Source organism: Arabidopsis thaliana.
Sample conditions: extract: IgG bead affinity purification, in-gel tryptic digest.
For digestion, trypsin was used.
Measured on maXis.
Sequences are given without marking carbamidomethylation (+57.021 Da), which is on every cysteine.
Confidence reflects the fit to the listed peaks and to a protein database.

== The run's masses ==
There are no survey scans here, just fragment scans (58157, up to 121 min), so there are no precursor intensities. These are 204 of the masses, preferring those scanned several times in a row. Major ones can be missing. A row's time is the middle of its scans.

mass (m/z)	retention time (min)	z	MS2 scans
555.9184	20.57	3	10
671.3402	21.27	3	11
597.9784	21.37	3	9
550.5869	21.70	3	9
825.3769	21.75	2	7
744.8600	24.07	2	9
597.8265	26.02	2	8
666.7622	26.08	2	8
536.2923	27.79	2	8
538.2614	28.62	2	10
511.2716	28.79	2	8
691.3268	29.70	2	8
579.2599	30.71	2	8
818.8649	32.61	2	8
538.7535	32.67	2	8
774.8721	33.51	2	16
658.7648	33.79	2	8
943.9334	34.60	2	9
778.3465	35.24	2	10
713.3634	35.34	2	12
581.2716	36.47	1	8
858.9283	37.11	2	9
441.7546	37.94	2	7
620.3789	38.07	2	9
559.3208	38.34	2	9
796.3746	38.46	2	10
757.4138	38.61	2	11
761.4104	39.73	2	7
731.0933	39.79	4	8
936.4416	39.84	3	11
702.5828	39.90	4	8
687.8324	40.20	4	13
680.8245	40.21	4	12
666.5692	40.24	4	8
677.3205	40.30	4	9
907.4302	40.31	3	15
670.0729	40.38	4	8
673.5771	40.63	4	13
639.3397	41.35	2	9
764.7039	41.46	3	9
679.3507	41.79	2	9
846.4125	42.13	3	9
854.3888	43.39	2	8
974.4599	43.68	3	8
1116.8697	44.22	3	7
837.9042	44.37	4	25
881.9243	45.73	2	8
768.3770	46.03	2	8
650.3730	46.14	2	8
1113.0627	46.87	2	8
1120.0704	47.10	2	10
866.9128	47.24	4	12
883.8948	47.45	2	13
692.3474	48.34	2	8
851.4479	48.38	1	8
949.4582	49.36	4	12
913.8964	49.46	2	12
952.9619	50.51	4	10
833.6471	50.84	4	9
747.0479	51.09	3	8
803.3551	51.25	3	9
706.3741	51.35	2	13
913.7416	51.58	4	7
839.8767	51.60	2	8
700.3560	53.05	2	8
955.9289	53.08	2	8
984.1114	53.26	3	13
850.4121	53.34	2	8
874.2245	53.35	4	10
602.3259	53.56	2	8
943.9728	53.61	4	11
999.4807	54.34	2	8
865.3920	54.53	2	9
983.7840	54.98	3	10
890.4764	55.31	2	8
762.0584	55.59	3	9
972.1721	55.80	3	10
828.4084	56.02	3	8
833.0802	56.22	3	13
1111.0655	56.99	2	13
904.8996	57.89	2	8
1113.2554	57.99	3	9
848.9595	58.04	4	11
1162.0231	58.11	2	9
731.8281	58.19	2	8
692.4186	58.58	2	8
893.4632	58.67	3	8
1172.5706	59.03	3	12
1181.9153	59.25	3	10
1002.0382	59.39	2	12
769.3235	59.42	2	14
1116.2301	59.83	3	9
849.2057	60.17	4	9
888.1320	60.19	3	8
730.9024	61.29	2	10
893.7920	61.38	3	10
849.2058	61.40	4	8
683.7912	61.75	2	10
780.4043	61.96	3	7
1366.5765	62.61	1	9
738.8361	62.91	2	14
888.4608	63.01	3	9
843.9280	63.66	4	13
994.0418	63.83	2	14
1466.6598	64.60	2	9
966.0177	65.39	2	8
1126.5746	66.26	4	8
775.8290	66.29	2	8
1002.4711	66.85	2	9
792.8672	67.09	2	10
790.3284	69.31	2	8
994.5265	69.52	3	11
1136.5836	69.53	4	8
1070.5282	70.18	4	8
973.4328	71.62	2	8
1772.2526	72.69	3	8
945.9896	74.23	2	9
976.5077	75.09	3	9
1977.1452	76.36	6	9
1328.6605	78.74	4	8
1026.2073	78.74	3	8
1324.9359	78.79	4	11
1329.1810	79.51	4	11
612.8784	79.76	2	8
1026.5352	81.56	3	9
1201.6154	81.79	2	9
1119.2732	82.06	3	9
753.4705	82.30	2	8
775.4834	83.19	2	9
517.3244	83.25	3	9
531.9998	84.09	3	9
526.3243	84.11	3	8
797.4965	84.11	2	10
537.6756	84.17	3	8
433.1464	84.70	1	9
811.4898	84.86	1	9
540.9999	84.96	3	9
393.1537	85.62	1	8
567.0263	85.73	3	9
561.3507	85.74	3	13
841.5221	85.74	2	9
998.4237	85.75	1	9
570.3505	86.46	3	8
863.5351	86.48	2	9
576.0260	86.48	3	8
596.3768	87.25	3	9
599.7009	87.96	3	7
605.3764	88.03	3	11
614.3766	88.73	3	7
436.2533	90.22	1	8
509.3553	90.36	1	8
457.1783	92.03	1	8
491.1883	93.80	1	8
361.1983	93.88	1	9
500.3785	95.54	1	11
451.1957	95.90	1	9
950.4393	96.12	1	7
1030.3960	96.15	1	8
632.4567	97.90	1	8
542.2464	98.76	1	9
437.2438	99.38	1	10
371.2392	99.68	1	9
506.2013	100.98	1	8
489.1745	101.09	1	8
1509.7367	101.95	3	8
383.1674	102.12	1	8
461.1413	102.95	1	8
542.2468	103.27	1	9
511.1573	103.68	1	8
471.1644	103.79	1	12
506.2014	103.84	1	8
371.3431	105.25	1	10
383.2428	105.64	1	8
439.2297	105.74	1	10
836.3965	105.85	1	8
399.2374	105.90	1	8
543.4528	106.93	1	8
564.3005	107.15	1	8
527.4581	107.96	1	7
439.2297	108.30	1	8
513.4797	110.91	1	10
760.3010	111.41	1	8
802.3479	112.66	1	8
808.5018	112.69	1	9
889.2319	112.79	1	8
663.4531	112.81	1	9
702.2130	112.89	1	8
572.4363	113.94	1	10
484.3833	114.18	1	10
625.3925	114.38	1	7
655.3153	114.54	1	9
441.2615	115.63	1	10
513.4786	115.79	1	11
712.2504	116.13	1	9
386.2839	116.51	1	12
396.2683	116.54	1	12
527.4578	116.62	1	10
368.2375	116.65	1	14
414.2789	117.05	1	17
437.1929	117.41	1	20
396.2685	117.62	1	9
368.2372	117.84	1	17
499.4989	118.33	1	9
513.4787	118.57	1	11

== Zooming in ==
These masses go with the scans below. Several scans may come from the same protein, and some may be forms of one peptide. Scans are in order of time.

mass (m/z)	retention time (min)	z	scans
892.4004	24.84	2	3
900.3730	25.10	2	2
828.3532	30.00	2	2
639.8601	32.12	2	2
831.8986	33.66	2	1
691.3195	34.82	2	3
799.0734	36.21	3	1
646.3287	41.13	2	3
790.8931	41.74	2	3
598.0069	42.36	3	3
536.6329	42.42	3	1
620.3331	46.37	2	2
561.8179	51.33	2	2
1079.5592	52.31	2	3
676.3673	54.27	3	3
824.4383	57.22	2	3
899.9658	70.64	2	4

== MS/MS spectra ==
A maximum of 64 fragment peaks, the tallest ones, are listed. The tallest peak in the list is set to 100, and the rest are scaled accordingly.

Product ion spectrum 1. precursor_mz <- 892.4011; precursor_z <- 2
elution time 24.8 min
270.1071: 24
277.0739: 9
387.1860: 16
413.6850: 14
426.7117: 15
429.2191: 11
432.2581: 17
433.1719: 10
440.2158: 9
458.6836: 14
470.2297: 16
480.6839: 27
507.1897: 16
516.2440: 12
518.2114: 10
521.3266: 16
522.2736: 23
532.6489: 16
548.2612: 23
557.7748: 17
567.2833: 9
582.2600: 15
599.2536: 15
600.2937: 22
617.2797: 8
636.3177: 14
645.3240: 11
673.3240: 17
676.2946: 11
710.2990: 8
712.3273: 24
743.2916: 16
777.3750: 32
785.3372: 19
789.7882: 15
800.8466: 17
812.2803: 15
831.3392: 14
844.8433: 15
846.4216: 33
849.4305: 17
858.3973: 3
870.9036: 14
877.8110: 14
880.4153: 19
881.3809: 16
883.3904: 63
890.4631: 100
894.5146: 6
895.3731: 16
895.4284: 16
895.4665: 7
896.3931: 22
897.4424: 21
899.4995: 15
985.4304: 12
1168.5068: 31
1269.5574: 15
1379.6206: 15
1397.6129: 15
Likeliest peptide: GTEVQTEFDSEEERK (prob. 90%)
Source protein: Pre-mRNA-splicing factor ATP-dependent RNA helicase DEAH7 (CUV, F4K2E9)
Ions assigned: b_3-H2O = 270.1071 | b_4 = 387.1860 | y_3 = 432.2581 | y_6 = 777.3750 | p-H2O(2+) = 883.3904 | y_9 = 1168.5068 | y_10 = 1269.5574 | y_11 = 1397.6129

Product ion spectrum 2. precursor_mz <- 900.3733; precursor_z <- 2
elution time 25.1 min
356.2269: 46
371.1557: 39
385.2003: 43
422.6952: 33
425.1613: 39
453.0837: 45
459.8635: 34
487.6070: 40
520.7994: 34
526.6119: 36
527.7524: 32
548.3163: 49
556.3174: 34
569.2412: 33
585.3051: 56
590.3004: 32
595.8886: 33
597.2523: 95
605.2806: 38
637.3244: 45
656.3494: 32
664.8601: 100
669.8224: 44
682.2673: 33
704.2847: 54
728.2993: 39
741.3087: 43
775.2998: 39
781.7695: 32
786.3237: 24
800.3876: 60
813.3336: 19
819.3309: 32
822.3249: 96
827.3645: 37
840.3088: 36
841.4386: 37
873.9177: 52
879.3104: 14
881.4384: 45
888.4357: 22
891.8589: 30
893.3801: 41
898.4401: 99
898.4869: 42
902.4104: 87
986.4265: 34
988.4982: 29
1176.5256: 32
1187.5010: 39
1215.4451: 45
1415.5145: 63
Likeliest peptide: GVGGLSNCEEAETDM[Oxidation]SK (prob. 40%)
Source protein: Probable manganese-transporting ATPase PDR2 (PDR2, Q9LT02), if the peptide is right
Ions assigned: b_7 = 585.3051 | y_5 = 597.2523 | b_8-NH3 = 728.2993 | y_15-H2O(2+) = 813.3336 | y_15(2+) = 822.3249 | p-NH3(2+) = 891.8589 | y_10 = 1215.4451

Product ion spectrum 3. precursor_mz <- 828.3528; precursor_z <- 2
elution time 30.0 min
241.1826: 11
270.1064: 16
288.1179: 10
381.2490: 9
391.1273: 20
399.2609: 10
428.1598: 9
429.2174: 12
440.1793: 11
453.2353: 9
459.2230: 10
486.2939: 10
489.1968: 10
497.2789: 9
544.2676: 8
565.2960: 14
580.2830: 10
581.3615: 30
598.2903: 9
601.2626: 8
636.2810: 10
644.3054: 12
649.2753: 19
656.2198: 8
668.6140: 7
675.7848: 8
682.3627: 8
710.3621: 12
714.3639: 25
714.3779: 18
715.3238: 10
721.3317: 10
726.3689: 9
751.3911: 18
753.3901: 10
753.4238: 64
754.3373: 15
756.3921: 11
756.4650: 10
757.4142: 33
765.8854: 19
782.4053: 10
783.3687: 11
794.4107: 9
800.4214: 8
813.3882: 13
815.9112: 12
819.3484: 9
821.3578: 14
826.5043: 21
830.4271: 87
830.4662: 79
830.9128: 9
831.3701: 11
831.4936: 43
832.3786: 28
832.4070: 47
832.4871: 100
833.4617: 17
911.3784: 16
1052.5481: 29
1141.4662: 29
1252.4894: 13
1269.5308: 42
Relative to scan 1, this peptide measures about 128.10 Da lighter. Shifted by that mass: scan 1's y_6 to 649.2753 (y_5 here), y_10 to 1141.4662 (y_9 here), y_11 to 1269.5308 (y_10 here).
Likeliest peptide: GTEVQTEFDSEEER (prob. 90%)
Source protein: Pre-mRNA-splicing factor ATP-dependent RNA helicase DEAH7 (CUV, F4K2E9)
Ions assigned: b_3-H2O = 270.1064 | b_3 = 288.1179 | b_6-H2O = 598.2903 | y_5 = 649.2753 | y_11-H2O(2+) = 675.7848 | p-H2O(2+) = 819.3484 | y_7 = 911.3784 | y_9 = 1141.4662 | y_10-NH3 = 1252.4894 | y_10 = 1269.5308

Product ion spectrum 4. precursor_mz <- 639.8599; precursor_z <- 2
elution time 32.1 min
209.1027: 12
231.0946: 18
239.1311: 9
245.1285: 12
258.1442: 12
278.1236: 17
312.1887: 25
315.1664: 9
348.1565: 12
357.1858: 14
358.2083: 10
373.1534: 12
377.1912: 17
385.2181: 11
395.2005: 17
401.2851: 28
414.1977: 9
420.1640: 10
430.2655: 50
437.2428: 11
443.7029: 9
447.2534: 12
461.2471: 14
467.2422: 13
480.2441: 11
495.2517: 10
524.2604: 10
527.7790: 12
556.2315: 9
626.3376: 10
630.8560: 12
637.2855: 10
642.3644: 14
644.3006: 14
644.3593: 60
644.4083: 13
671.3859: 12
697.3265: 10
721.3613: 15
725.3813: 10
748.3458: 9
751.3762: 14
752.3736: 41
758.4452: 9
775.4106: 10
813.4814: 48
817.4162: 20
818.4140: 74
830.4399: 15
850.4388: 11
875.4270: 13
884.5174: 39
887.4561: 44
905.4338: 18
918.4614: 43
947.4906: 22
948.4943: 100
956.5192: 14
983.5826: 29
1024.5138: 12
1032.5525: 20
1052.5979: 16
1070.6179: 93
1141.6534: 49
Likeliest peptide: HASVAPVTDIIR (prob. 99%)
Source protein: Probable manganese-transporting ATPase PDR2 (PDR2, Q9LT02)
Ions assigned: b_2 = 209.1027 | internal ASV = 258.1442 | b_3-H2O = 278.1236 | b_4-H2O = 377.1912 | b_4 = 395.2005 | y_3 = 401.2851 | p-H2O(2+) = 630.8560 | y_7 = 813.4814 | y_8 = 884.5174 | y_9 = 983.5826 | y_10-H2O = 1052.5979 | y_10 = 1070.6179 | y_11 = 1141.6534

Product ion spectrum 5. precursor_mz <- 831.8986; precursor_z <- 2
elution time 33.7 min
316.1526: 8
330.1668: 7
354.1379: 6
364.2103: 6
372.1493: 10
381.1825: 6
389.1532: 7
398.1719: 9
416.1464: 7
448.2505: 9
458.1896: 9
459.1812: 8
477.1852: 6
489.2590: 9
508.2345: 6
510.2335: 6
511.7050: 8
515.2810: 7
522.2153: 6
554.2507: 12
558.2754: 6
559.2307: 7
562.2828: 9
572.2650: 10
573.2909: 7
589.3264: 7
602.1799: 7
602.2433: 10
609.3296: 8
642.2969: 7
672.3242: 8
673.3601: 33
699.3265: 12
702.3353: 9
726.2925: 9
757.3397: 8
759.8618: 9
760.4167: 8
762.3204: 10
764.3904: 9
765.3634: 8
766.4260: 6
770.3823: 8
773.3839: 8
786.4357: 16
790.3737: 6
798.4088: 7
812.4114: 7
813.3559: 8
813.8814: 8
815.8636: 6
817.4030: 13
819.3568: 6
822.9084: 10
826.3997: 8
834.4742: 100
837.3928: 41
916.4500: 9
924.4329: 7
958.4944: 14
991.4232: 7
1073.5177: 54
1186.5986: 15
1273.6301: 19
Likeliest peptide: SGSGTSLN[Deamidated]GDLPQSVSR (prob. 99%)
Source protein: Protein transport protein SEC16A homolog (MAG5, Q9FGK9)
Ions assigned: b_5-H2O = 372.1493 | y_4 = 448.2505 | b_6-H2O = 459.1812 | b_6 = 477.1852 | b_7-H2O = 572.2650 | y_6 = 673.3601 | y_15(2+) = 759.8618 | b_9 = 762.3204 | y_7 = 786.4357 | y_9 = 958.4944 | y_10 = 1073.5177 | y_11 = 1186.5986 | y_12 = 1273.6301

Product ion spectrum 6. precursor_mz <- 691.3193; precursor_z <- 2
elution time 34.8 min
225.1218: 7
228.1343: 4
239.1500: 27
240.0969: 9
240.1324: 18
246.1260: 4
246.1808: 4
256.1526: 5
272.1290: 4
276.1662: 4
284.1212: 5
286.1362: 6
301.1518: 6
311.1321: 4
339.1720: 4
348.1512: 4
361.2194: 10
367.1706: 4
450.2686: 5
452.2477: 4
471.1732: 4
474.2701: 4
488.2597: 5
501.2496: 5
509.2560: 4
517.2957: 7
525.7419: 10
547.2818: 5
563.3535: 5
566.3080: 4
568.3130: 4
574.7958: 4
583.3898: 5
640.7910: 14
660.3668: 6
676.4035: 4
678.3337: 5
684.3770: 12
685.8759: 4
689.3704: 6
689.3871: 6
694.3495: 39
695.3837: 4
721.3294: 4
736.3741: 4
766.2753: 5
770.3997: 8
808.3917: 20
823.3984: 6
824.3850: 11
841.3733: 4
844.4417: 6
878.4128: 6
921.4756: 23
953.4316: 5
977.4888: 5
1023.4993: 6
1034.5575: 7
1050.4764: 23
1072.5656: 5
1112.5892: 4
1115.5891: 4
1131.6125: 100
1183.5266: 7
Likeliest peptide: TPCEDYVEAAVK (prob. 90%)
Source protein: Pre-mRNA-splicing factor ATP-dependent RNA helicase DEAH7 (CUV, F4K2E9)
Ions assigned: y_2 = 246.1808 | y_5 = 517.2957 | y_11(2+) = 640.7910 | b_6 = 766.2753 | y_9 = 1023.4993 | y_10 = 1183.5266

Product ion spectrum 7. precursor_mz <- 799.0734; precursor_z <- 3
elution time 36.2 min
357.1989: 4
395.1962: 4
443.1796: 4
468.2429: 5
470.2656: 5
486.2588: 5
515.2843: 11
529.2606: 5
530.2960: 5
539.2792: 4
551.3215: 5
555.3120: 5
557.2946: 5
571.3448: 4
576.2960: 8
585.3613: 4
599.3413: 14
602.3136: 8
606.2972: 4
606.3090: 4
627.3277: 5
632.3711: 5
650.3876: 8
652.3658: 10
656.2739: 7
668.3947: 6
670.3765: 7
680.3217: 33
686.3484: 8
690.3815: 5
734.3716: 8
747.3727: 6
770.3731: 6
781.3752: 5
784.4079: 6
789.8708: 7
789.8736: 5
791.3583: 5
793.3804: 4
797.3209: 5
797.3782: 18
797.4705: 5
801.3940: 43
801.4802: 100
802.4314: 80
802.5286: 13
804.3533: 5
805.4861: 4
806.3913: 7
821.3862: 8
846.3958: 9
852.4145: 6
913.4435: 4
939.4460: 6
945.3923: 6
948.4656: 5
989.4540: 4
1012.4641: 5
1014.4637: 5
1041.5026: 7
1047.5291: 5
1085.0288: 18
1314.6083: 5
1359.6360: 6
Likeliest peptide: ILSGQAAIGSETVQTSPIENDHK (prob. 90%)
Source protein: RNA-binding motif protein 25 (RBM25, Q8VY15)
Ions assigned: y_15(2+) = 821.3862 | y_7 = 852.4145 | y_17(2+) = 913.4435 | y_8 = 939.4460 | y_20(2+) = 1041.5026

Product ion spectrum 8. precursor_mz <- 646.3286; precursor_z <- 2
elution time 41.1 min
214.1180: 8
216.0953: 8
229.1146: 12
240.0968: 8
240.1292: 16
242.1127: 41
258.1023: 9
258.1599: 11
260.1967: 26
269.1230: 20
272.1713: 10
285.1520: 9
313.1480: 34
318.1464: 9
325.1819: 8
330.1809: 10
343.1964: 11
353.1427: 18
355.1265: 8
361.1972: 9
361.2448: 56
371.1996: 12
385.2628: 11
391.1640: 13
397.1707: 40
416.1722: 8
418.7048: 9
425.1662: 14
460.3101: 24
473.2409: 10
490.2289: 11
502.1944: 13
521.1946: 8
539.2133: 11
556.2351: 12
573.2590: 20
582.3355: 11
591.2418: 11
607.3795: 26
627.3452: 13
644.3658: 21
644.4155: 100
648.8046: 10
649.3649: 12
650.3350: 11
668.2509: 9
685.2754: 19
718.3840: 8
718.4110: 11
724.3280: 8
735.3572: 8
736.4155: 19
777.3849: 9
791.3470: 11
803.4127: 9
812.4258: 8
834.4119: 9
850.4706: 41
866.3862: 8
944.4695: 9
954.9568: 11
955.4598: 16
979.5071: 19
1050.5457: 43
Likeliest peptide: no confident match

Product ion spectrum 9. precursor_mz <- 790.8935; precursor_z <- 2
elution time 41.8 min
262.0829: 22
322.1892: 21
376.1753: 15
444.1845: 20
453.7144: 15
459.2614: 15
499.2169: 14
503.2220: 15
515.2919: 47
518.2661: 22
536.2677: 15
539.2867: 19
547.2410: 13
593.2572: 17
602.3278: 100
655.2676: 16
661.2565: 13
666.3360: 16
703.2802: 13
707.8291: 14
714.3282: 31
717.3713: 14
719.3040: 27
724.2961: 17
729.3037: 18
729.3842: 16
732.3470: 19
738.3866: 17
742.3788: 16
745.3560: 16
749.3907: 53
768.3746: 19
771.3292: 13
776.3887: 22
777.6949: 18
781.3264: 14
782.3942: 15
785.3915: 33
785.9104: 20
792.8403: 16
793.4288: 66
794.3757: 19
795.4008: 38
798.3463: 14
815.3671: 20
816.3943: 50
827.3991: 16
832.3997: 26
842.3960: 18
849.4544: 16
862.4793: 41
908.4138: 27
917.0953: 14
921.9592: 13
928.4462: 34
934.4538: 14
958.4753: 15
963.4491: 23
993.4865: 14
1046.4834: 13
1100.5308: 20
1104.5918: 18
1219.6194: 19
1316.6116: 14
Likeliest peptide: SFQNNQLFSPSVGR (prob. 90%)
Source protein: Protein transport protein SEC16A homolog (MAG5, Q9FGK9)
Ions assigned: y_5 = 515.2919 | y_6 = 602.3278 | b_6 = 719.3040 | y_13-H2O(2+) = 738.3866 | y_7 = 749.3907 | p-NH3(2+) = 782.3942 | b_7-NH3 = 815.3671 | b_7 = 832.3997 | y_8 = 862.4793 | y_10 = 1104.5918

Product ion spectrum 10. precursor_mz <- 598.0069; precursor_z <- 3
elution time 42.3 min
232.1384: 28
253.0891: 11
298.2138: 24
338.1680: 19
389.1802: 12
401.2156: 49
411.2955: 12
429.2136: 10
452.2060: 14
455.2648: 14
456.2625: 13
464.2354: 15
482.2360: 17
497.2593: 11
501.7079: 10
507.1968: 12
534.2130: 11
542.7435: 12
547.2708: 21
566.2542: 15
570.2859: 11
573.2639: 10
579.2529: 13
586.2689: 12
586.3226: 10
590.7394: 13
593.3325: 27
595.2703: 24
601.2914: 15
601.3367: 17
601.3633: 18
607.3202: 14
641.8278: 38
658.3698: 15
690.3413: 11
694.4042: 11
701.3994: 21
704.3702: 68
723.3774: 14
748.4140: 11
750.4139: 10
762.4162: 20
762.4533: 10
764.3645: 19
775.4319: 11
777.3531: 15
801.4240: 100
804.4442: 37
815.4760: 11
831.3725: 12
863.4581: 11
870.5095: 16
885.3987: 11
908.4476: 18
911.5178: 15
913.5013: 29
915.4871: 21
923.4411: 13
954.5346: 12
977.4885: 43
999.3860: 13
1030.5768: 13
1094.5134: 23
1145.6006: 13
Likeliest peptide: AILLVHDTKPPFLDGR (prob. 99%)
Source protein: Pre-mRNA-splicing factor ATP-dependent RNA helicase DEAH7 (CUV, F4K2E9)
Ions assigned: y_2 = 232.1384 | b_3 = 298.2138 | y_7(2+) = 401.2156 | b_4 = 411.2955 | internal PPFL = 455.2648 | y_8-H2O(2+) = 456.2625 | internal HDTK = 482.2360 | y_5 = 607.3202 | y_11(2+) = 641.8278 | b_12-NH3(2+) = 658.3698 | y_6 = 704.3702 | b_7 = 762.4533 | y_7 = 801.4240 | y_14(2+) = 804.4442 | y_8-H2O = 911.5178 | y_9 = 1030.5768 | y_10 = 1145.6006

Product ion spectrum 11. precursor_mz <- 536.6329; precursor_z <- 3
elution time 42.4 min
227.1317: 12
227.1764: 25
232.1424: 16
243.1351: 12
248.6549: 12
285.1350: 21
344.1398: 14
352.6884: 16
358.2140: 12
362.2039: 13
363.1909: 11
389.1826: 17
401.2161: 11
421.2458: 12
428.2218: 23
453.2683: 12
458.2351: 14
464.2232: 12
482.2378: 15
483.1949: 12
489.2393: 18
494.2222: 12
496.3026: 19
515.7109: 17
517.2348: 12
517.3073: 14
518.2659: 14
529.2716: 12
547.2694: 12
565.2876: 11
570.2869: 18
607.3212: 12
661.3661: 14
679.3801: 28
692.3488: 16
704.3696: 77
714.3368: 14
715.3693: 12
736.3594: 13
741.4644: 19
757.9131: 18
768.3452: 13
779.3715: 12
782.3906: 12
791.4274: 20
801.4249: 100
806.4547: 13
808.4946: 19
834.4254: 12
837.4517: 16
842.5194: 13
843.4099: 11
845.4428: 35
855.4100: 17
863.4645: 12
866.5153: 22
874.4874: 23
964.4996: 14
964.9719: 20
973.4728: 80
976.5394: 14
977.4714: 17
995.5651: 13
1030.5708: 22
Compared with scan 10, the neutral mass is about 184.12 Da lighter. Shared peaks include scan 10's y_2, y_5, y_6, y_7, y_7(2+) and y_9. Moved by the same mass: that scan's b_4 to 227.1764 (b_2 here).
Likeliest peptide: LLVHDTKPPFLDGR (prob. 99%)
Source protein: Pre-mRNA-splicing factor ATP-dependent RNA helicase DEAH7 (CUV, F4K2E9)
Ions assigned: b_2 = 227.1764 | y_2 = 232.1424 | y_6(2+) = 352.6884 | internal PFL = 358.2140 | y_7(2+) = 401.2161 | y_11(3+) = 428.2218 | internal HDTK = 482.2378 | y_5 = 607.3212 | b_6-H2O = 661.3661 | b_6 = 679.3801 | y_6 = 704.3696 | y_7 = 801.4249 | y_9 = 1030.5708

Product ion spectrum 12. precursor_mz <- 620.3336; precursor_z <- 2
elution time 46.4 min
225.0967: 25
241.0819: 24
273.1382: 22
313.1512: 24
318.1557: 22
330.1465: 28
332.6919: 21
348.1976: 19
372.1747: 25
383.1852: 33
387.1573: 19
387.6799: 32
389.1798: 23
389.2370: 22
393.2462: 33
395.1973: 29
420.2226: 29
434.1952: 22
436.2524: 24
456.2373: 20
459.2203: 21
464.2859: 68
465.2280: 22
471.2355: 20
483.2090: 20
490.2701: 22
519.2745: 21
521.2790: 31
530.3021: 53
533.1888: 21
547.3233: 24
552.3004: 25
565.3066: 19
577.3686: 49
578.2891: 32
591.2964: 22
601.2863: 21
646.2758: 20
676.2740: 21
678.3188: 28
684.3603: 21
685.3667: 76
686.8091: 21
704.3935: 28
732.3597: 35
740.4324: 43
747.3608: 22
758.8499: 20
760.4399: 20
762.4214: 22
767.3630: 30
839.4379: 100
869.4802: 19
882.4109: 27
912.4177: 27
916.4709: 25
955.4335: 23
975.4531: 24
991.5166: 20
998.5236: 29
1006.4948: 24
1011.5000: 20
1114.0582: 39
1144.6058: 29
Likeliest peptide: IQEEYLAFVK (prob. 98%)
Source protein: Probable manganese-transporting ATPase PDR2 (PDR2, Q9LT02)
Ions assigned: y_3 = 393.2462 | y_4 = 464.2859 | b_4-NH3 = 483.2090 | y_5 = 577.3686 | b_5-NH3 = 646.2758 | y_6 = 740.4324 | y_7 = 869.4802 | y_8 = 998.5236

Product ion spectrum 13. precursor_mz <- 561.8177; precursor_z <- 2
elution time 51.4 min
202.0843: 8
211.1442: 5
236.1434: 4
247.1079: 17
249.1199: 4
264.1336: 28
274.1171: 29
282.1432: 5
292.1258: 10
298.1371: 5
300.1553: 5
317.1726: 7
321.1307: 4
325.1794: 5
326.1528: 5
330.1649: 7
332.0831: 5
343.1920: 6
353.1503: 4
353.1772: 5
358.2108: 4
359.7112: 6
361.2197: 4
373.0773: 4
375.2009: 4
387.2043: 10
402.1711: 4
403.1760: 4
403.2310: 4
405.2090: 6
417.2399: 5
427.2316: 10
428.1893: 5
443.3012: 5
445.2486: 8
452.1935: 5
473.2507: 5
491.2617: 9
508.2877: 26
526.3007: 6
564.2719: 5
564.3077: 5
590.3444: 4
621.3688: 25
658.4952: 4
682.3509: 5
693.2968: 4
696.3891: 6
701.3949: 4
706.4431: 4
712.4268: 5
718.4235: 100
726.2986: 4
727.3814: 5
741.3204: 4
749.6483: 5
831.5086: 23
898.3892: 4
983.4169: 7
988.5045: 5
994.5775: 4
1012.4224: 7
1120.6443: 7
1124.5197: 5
Likeliest peptide: QYLPIFSVR (prob. 99%)
Source protein: Pre-mRNA-splicing factor ATP-dependent RNA helicase DEAH7 (CUV, F4K2E9)
Ions assigned: internal LP = 211.1442 | a_2 = 264.1336 | b_2-H2O = 274.1171 | b_2 = 292.1258 | internal PIF = 358.2108 | y_6(2+) = 359.7112 | y_3 = 361.2197 | b_3-H2O = 387.2043 | b_3 = 405.2090 | y_4-NH3 = 491.2617 | y_4 = 508.2877 | y_5 = 621.3688 | y_6-NH3 = 701.3949 | y_6 = 718.4235 | y_7 = 831.5086 | y_8 = 994.5775

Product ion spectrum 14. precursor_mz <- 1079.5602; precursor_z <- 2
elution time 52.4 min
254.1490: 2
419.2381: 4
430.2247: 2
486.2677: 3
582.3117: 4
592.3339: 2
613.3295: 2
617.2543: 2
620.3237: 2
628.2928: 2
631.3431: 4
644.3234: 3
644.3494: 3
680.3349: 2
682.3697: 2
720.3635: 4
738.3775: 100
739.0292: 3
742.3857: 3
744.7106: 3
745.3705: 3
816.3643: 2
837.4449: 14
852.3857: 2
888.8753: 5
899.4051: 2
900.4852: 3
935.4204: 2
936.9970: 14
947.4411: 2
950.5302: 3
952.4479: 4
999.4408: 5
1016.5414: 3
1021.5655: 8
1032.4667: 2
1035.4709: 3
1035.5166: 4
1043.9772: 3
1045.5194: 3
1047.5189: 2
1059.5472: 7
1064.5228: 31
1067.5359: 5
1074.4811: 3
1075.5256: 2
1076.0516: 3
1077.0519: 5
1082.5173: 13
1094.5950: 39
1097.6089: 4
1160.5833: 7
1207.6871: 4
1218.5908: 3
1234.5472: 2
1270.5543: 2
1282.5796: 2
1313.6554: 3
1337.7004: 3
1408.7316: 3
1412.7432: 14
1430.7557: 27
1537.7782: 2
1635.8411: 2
Likeliest peptide: GVEPPAEEAALPPPPTSVPFR (prob. 90%)
Source protein: Protein transport protein SEC16A homolog (MAG5, Q9FGK9)
Ions assigned: y_3 = 419.2381 | y_12-NH3(2+) = 631.3431 | b_7 = 680.3349 | y_8 = 900.4852 | y_18(2+) = 936.9970 | b_11 = 1064.5228 | y_10 = 1094.5950 | y_11 = 1207.6871

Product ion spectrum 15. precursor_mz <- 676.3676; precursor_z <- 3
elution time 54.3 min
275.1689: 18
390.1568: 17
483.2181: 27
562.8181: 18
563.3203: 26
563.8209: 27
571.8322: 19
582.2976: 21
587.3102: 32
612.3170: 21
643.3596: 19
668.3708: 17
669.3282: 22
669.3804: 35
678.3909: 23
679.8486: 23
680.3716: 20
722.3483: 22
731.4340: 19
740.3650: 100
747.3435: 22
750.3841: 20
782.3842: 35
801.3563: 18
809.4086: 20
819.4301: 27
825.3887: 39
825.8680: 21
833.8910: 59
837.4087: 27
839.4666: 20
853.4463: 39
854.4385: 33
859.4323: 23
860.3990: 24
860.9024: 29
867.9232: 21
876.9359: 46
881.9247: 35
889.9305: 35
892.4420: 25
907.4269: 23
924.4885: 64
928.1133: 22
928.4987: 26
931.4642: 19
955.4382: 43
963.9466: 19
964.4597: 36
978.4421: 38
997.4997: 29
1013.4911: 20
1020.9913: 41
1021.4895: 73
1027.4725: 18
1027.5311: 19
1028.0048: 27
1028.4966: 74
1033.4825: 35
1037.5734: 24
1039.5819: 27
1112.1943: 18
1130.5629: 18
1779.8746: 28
Likeliest peptide: LIYTNSGGAILALAENAAHK (prob. 90%)
Source protein: Topless-related protein 4 (TPR4, Q27GK7)
Ions assigned: b_5-H2O = 587.3102 | y_14(2+) = 668.3708 | y_6 = 669.3282 | y_7-H2O = 722.3483 | y_7 = 740.3650 | y_17(2+) = 819.4301 | y_8 = 853.4463 | b_9-H2O = 859.4323 | y_18-NH3(2+) = 892.4420 | y_9 = 924.4885 | y_10 = 1037.5734

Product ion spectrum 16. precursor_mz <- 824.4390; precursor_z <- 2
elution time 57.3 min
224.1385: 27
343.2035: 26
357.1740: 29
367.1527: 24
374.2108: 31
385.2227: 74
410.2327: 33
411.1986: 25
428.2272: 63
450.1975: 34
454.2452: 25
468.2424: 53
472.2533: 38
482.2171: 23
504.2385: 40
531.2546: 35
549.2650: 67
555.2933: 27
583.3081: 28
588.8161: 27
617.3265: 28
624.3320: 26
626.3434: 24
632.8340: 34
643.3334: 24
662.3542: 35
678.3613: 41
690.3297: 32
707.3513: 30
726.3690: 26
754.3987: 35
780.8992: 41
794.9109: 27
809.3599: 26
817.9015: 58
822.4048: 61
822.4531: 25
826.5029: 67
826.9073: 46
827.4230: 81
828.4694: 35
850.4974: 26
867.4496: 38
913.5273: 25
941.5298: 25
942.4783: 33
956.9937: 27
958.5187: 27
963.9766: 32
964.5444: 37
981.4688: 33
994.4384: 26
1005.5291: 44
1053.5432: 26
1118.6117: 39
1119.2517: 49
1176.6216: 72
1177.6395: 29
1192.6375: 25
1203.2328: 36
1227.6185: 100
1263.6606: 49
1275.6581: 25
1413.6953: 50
Likeliest peptide: VVWSPDGGLLGVAYSK (prob. 90%)
Source protein: Topless-related protein 4 (TPR4, Q27GK7)
Ions assigned: b_3 = 385.2227 | b_4-H2O = 454.2452 | y_4 = 468.2424 | b_4 = 472.2533 | y_12(2+) = 588.8161 | y_6 = 624.3320 | y_8 = 850.4974 | y_10 = 964.5444 | y_12 = 1176.6216 | y_13 = 1263.6606

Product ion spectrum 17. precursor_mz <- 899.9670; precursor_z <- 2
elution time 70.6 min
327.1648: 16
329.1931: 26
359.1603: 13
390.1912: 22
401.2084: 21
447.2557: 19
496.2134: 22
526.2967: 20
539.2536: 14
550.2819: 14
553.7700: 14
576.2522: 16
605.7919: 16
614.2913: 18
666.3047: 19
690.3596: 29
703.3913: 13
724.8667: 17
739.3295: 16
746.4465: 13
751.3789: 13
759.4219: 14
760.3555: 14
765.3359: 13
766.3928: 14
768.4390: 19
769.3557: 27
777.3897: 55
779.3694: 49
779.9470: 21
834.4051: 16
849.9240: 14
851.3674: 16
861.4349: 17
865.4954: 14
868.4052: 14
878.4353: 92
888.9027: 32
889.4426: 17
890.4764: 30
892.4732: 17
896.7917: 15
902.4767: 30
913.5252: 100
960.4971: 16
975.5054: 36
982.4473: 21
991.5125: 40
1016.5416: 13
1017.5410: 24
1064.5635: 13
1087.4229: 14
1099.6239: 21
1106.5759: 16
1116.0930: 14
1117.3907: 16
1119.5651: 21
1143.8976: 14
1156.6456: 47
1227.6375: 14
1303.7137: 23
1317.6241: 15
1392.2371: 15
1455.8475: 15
Likeliest peptide: FSNFFGSVPIFNIPGR (prob. 90%)
Source protein: Pre-mRNA-splicing factor ATP-dependent RNA helicase DEAH7 (CUV, F4K2E9)
Ions assigned: y_3 = 329.1931 | b_4 = 496.2134 | y_6 = 703.3913 | b_8-H2O = 868.4052 | y_8 = 913.5252 | y_10 = 1099.6239 | y_11 = 1156.6456 | y_12 = 1303.7137

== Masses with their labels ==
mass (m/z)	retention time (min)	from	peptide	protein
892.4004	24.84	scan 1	GTEVQTEFDSEEERK	CUV
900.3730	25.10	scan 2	GVGGLSNCEEAETDM[Oxidation]SK (only a guess)	PDR2, if the peptide is right
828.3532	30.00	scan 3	GTEVQTEFDSEEER	CUV
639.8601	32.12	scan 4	HASVAPVTDIIR	PDR2
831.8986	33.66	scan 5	SGSGTSLN[Deamidated]GDLPQSVSR	MAG5
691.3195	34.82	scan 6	TPCEDYVEAAVK	CUV
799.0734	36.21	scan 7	ILSGQAAIGSETVQTSPIENDHK	RBM25
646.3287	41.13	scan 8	unassigned	-
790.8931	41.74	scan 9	SFQNNQLFSPSVGR	MAG5
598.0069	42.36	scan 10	AILLVHDTKPPFLDGR	CUV
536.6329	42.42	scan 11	LLVHDTKPPFLDGR	CUV
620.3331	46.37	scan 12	IQEEYLAFVK	PDR2
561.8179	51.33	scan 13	QYLPIFSVR	CUV
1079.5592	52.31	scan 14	GVEPPAEEAALPPPPTSVPFR	MAG5
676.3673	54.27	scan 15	LIYTNSGGAILALAENAAHK	TPR4
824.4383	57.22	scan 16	VVWSPDGGLLGVAYSK	TPR4
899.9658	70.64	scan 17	FSNFFGSVPIFNIPGR	CUV

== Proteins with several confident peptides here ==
- Scans 1, 3, 6, 10, 11, 13 and 17: 7 peptides of Pre-mRNA-splicing factor ATP-dependent RNA helicase DEAH7 (CUV, F4K2E9). These scans cover residues 413-443, 556-564, 718-733 and 744-755 of its 1255 residues.
- Scans 4 and 12: 2 peptides of Probable manganese-transporting ATPase PDR2 (PDR2, Q9LT02). These scans cover residues 597-606 and 927-938 of its 1179 residues. Scan 2 may belong here too.
- Scans 5, 9 and 14: 3 peptides of Protein transport protein SEC16A homolog (MAG5, Q9FGK9). These scans cover residues 501-514, 1113-1133 and 1290-1306 of its 1350 residues.
- Scans 15 and 16: 2 peptides of Topless-related protein 4 (TPR4, Q27GK7). These scans cover residues 425-440 and 784-803 of its 1135 residues.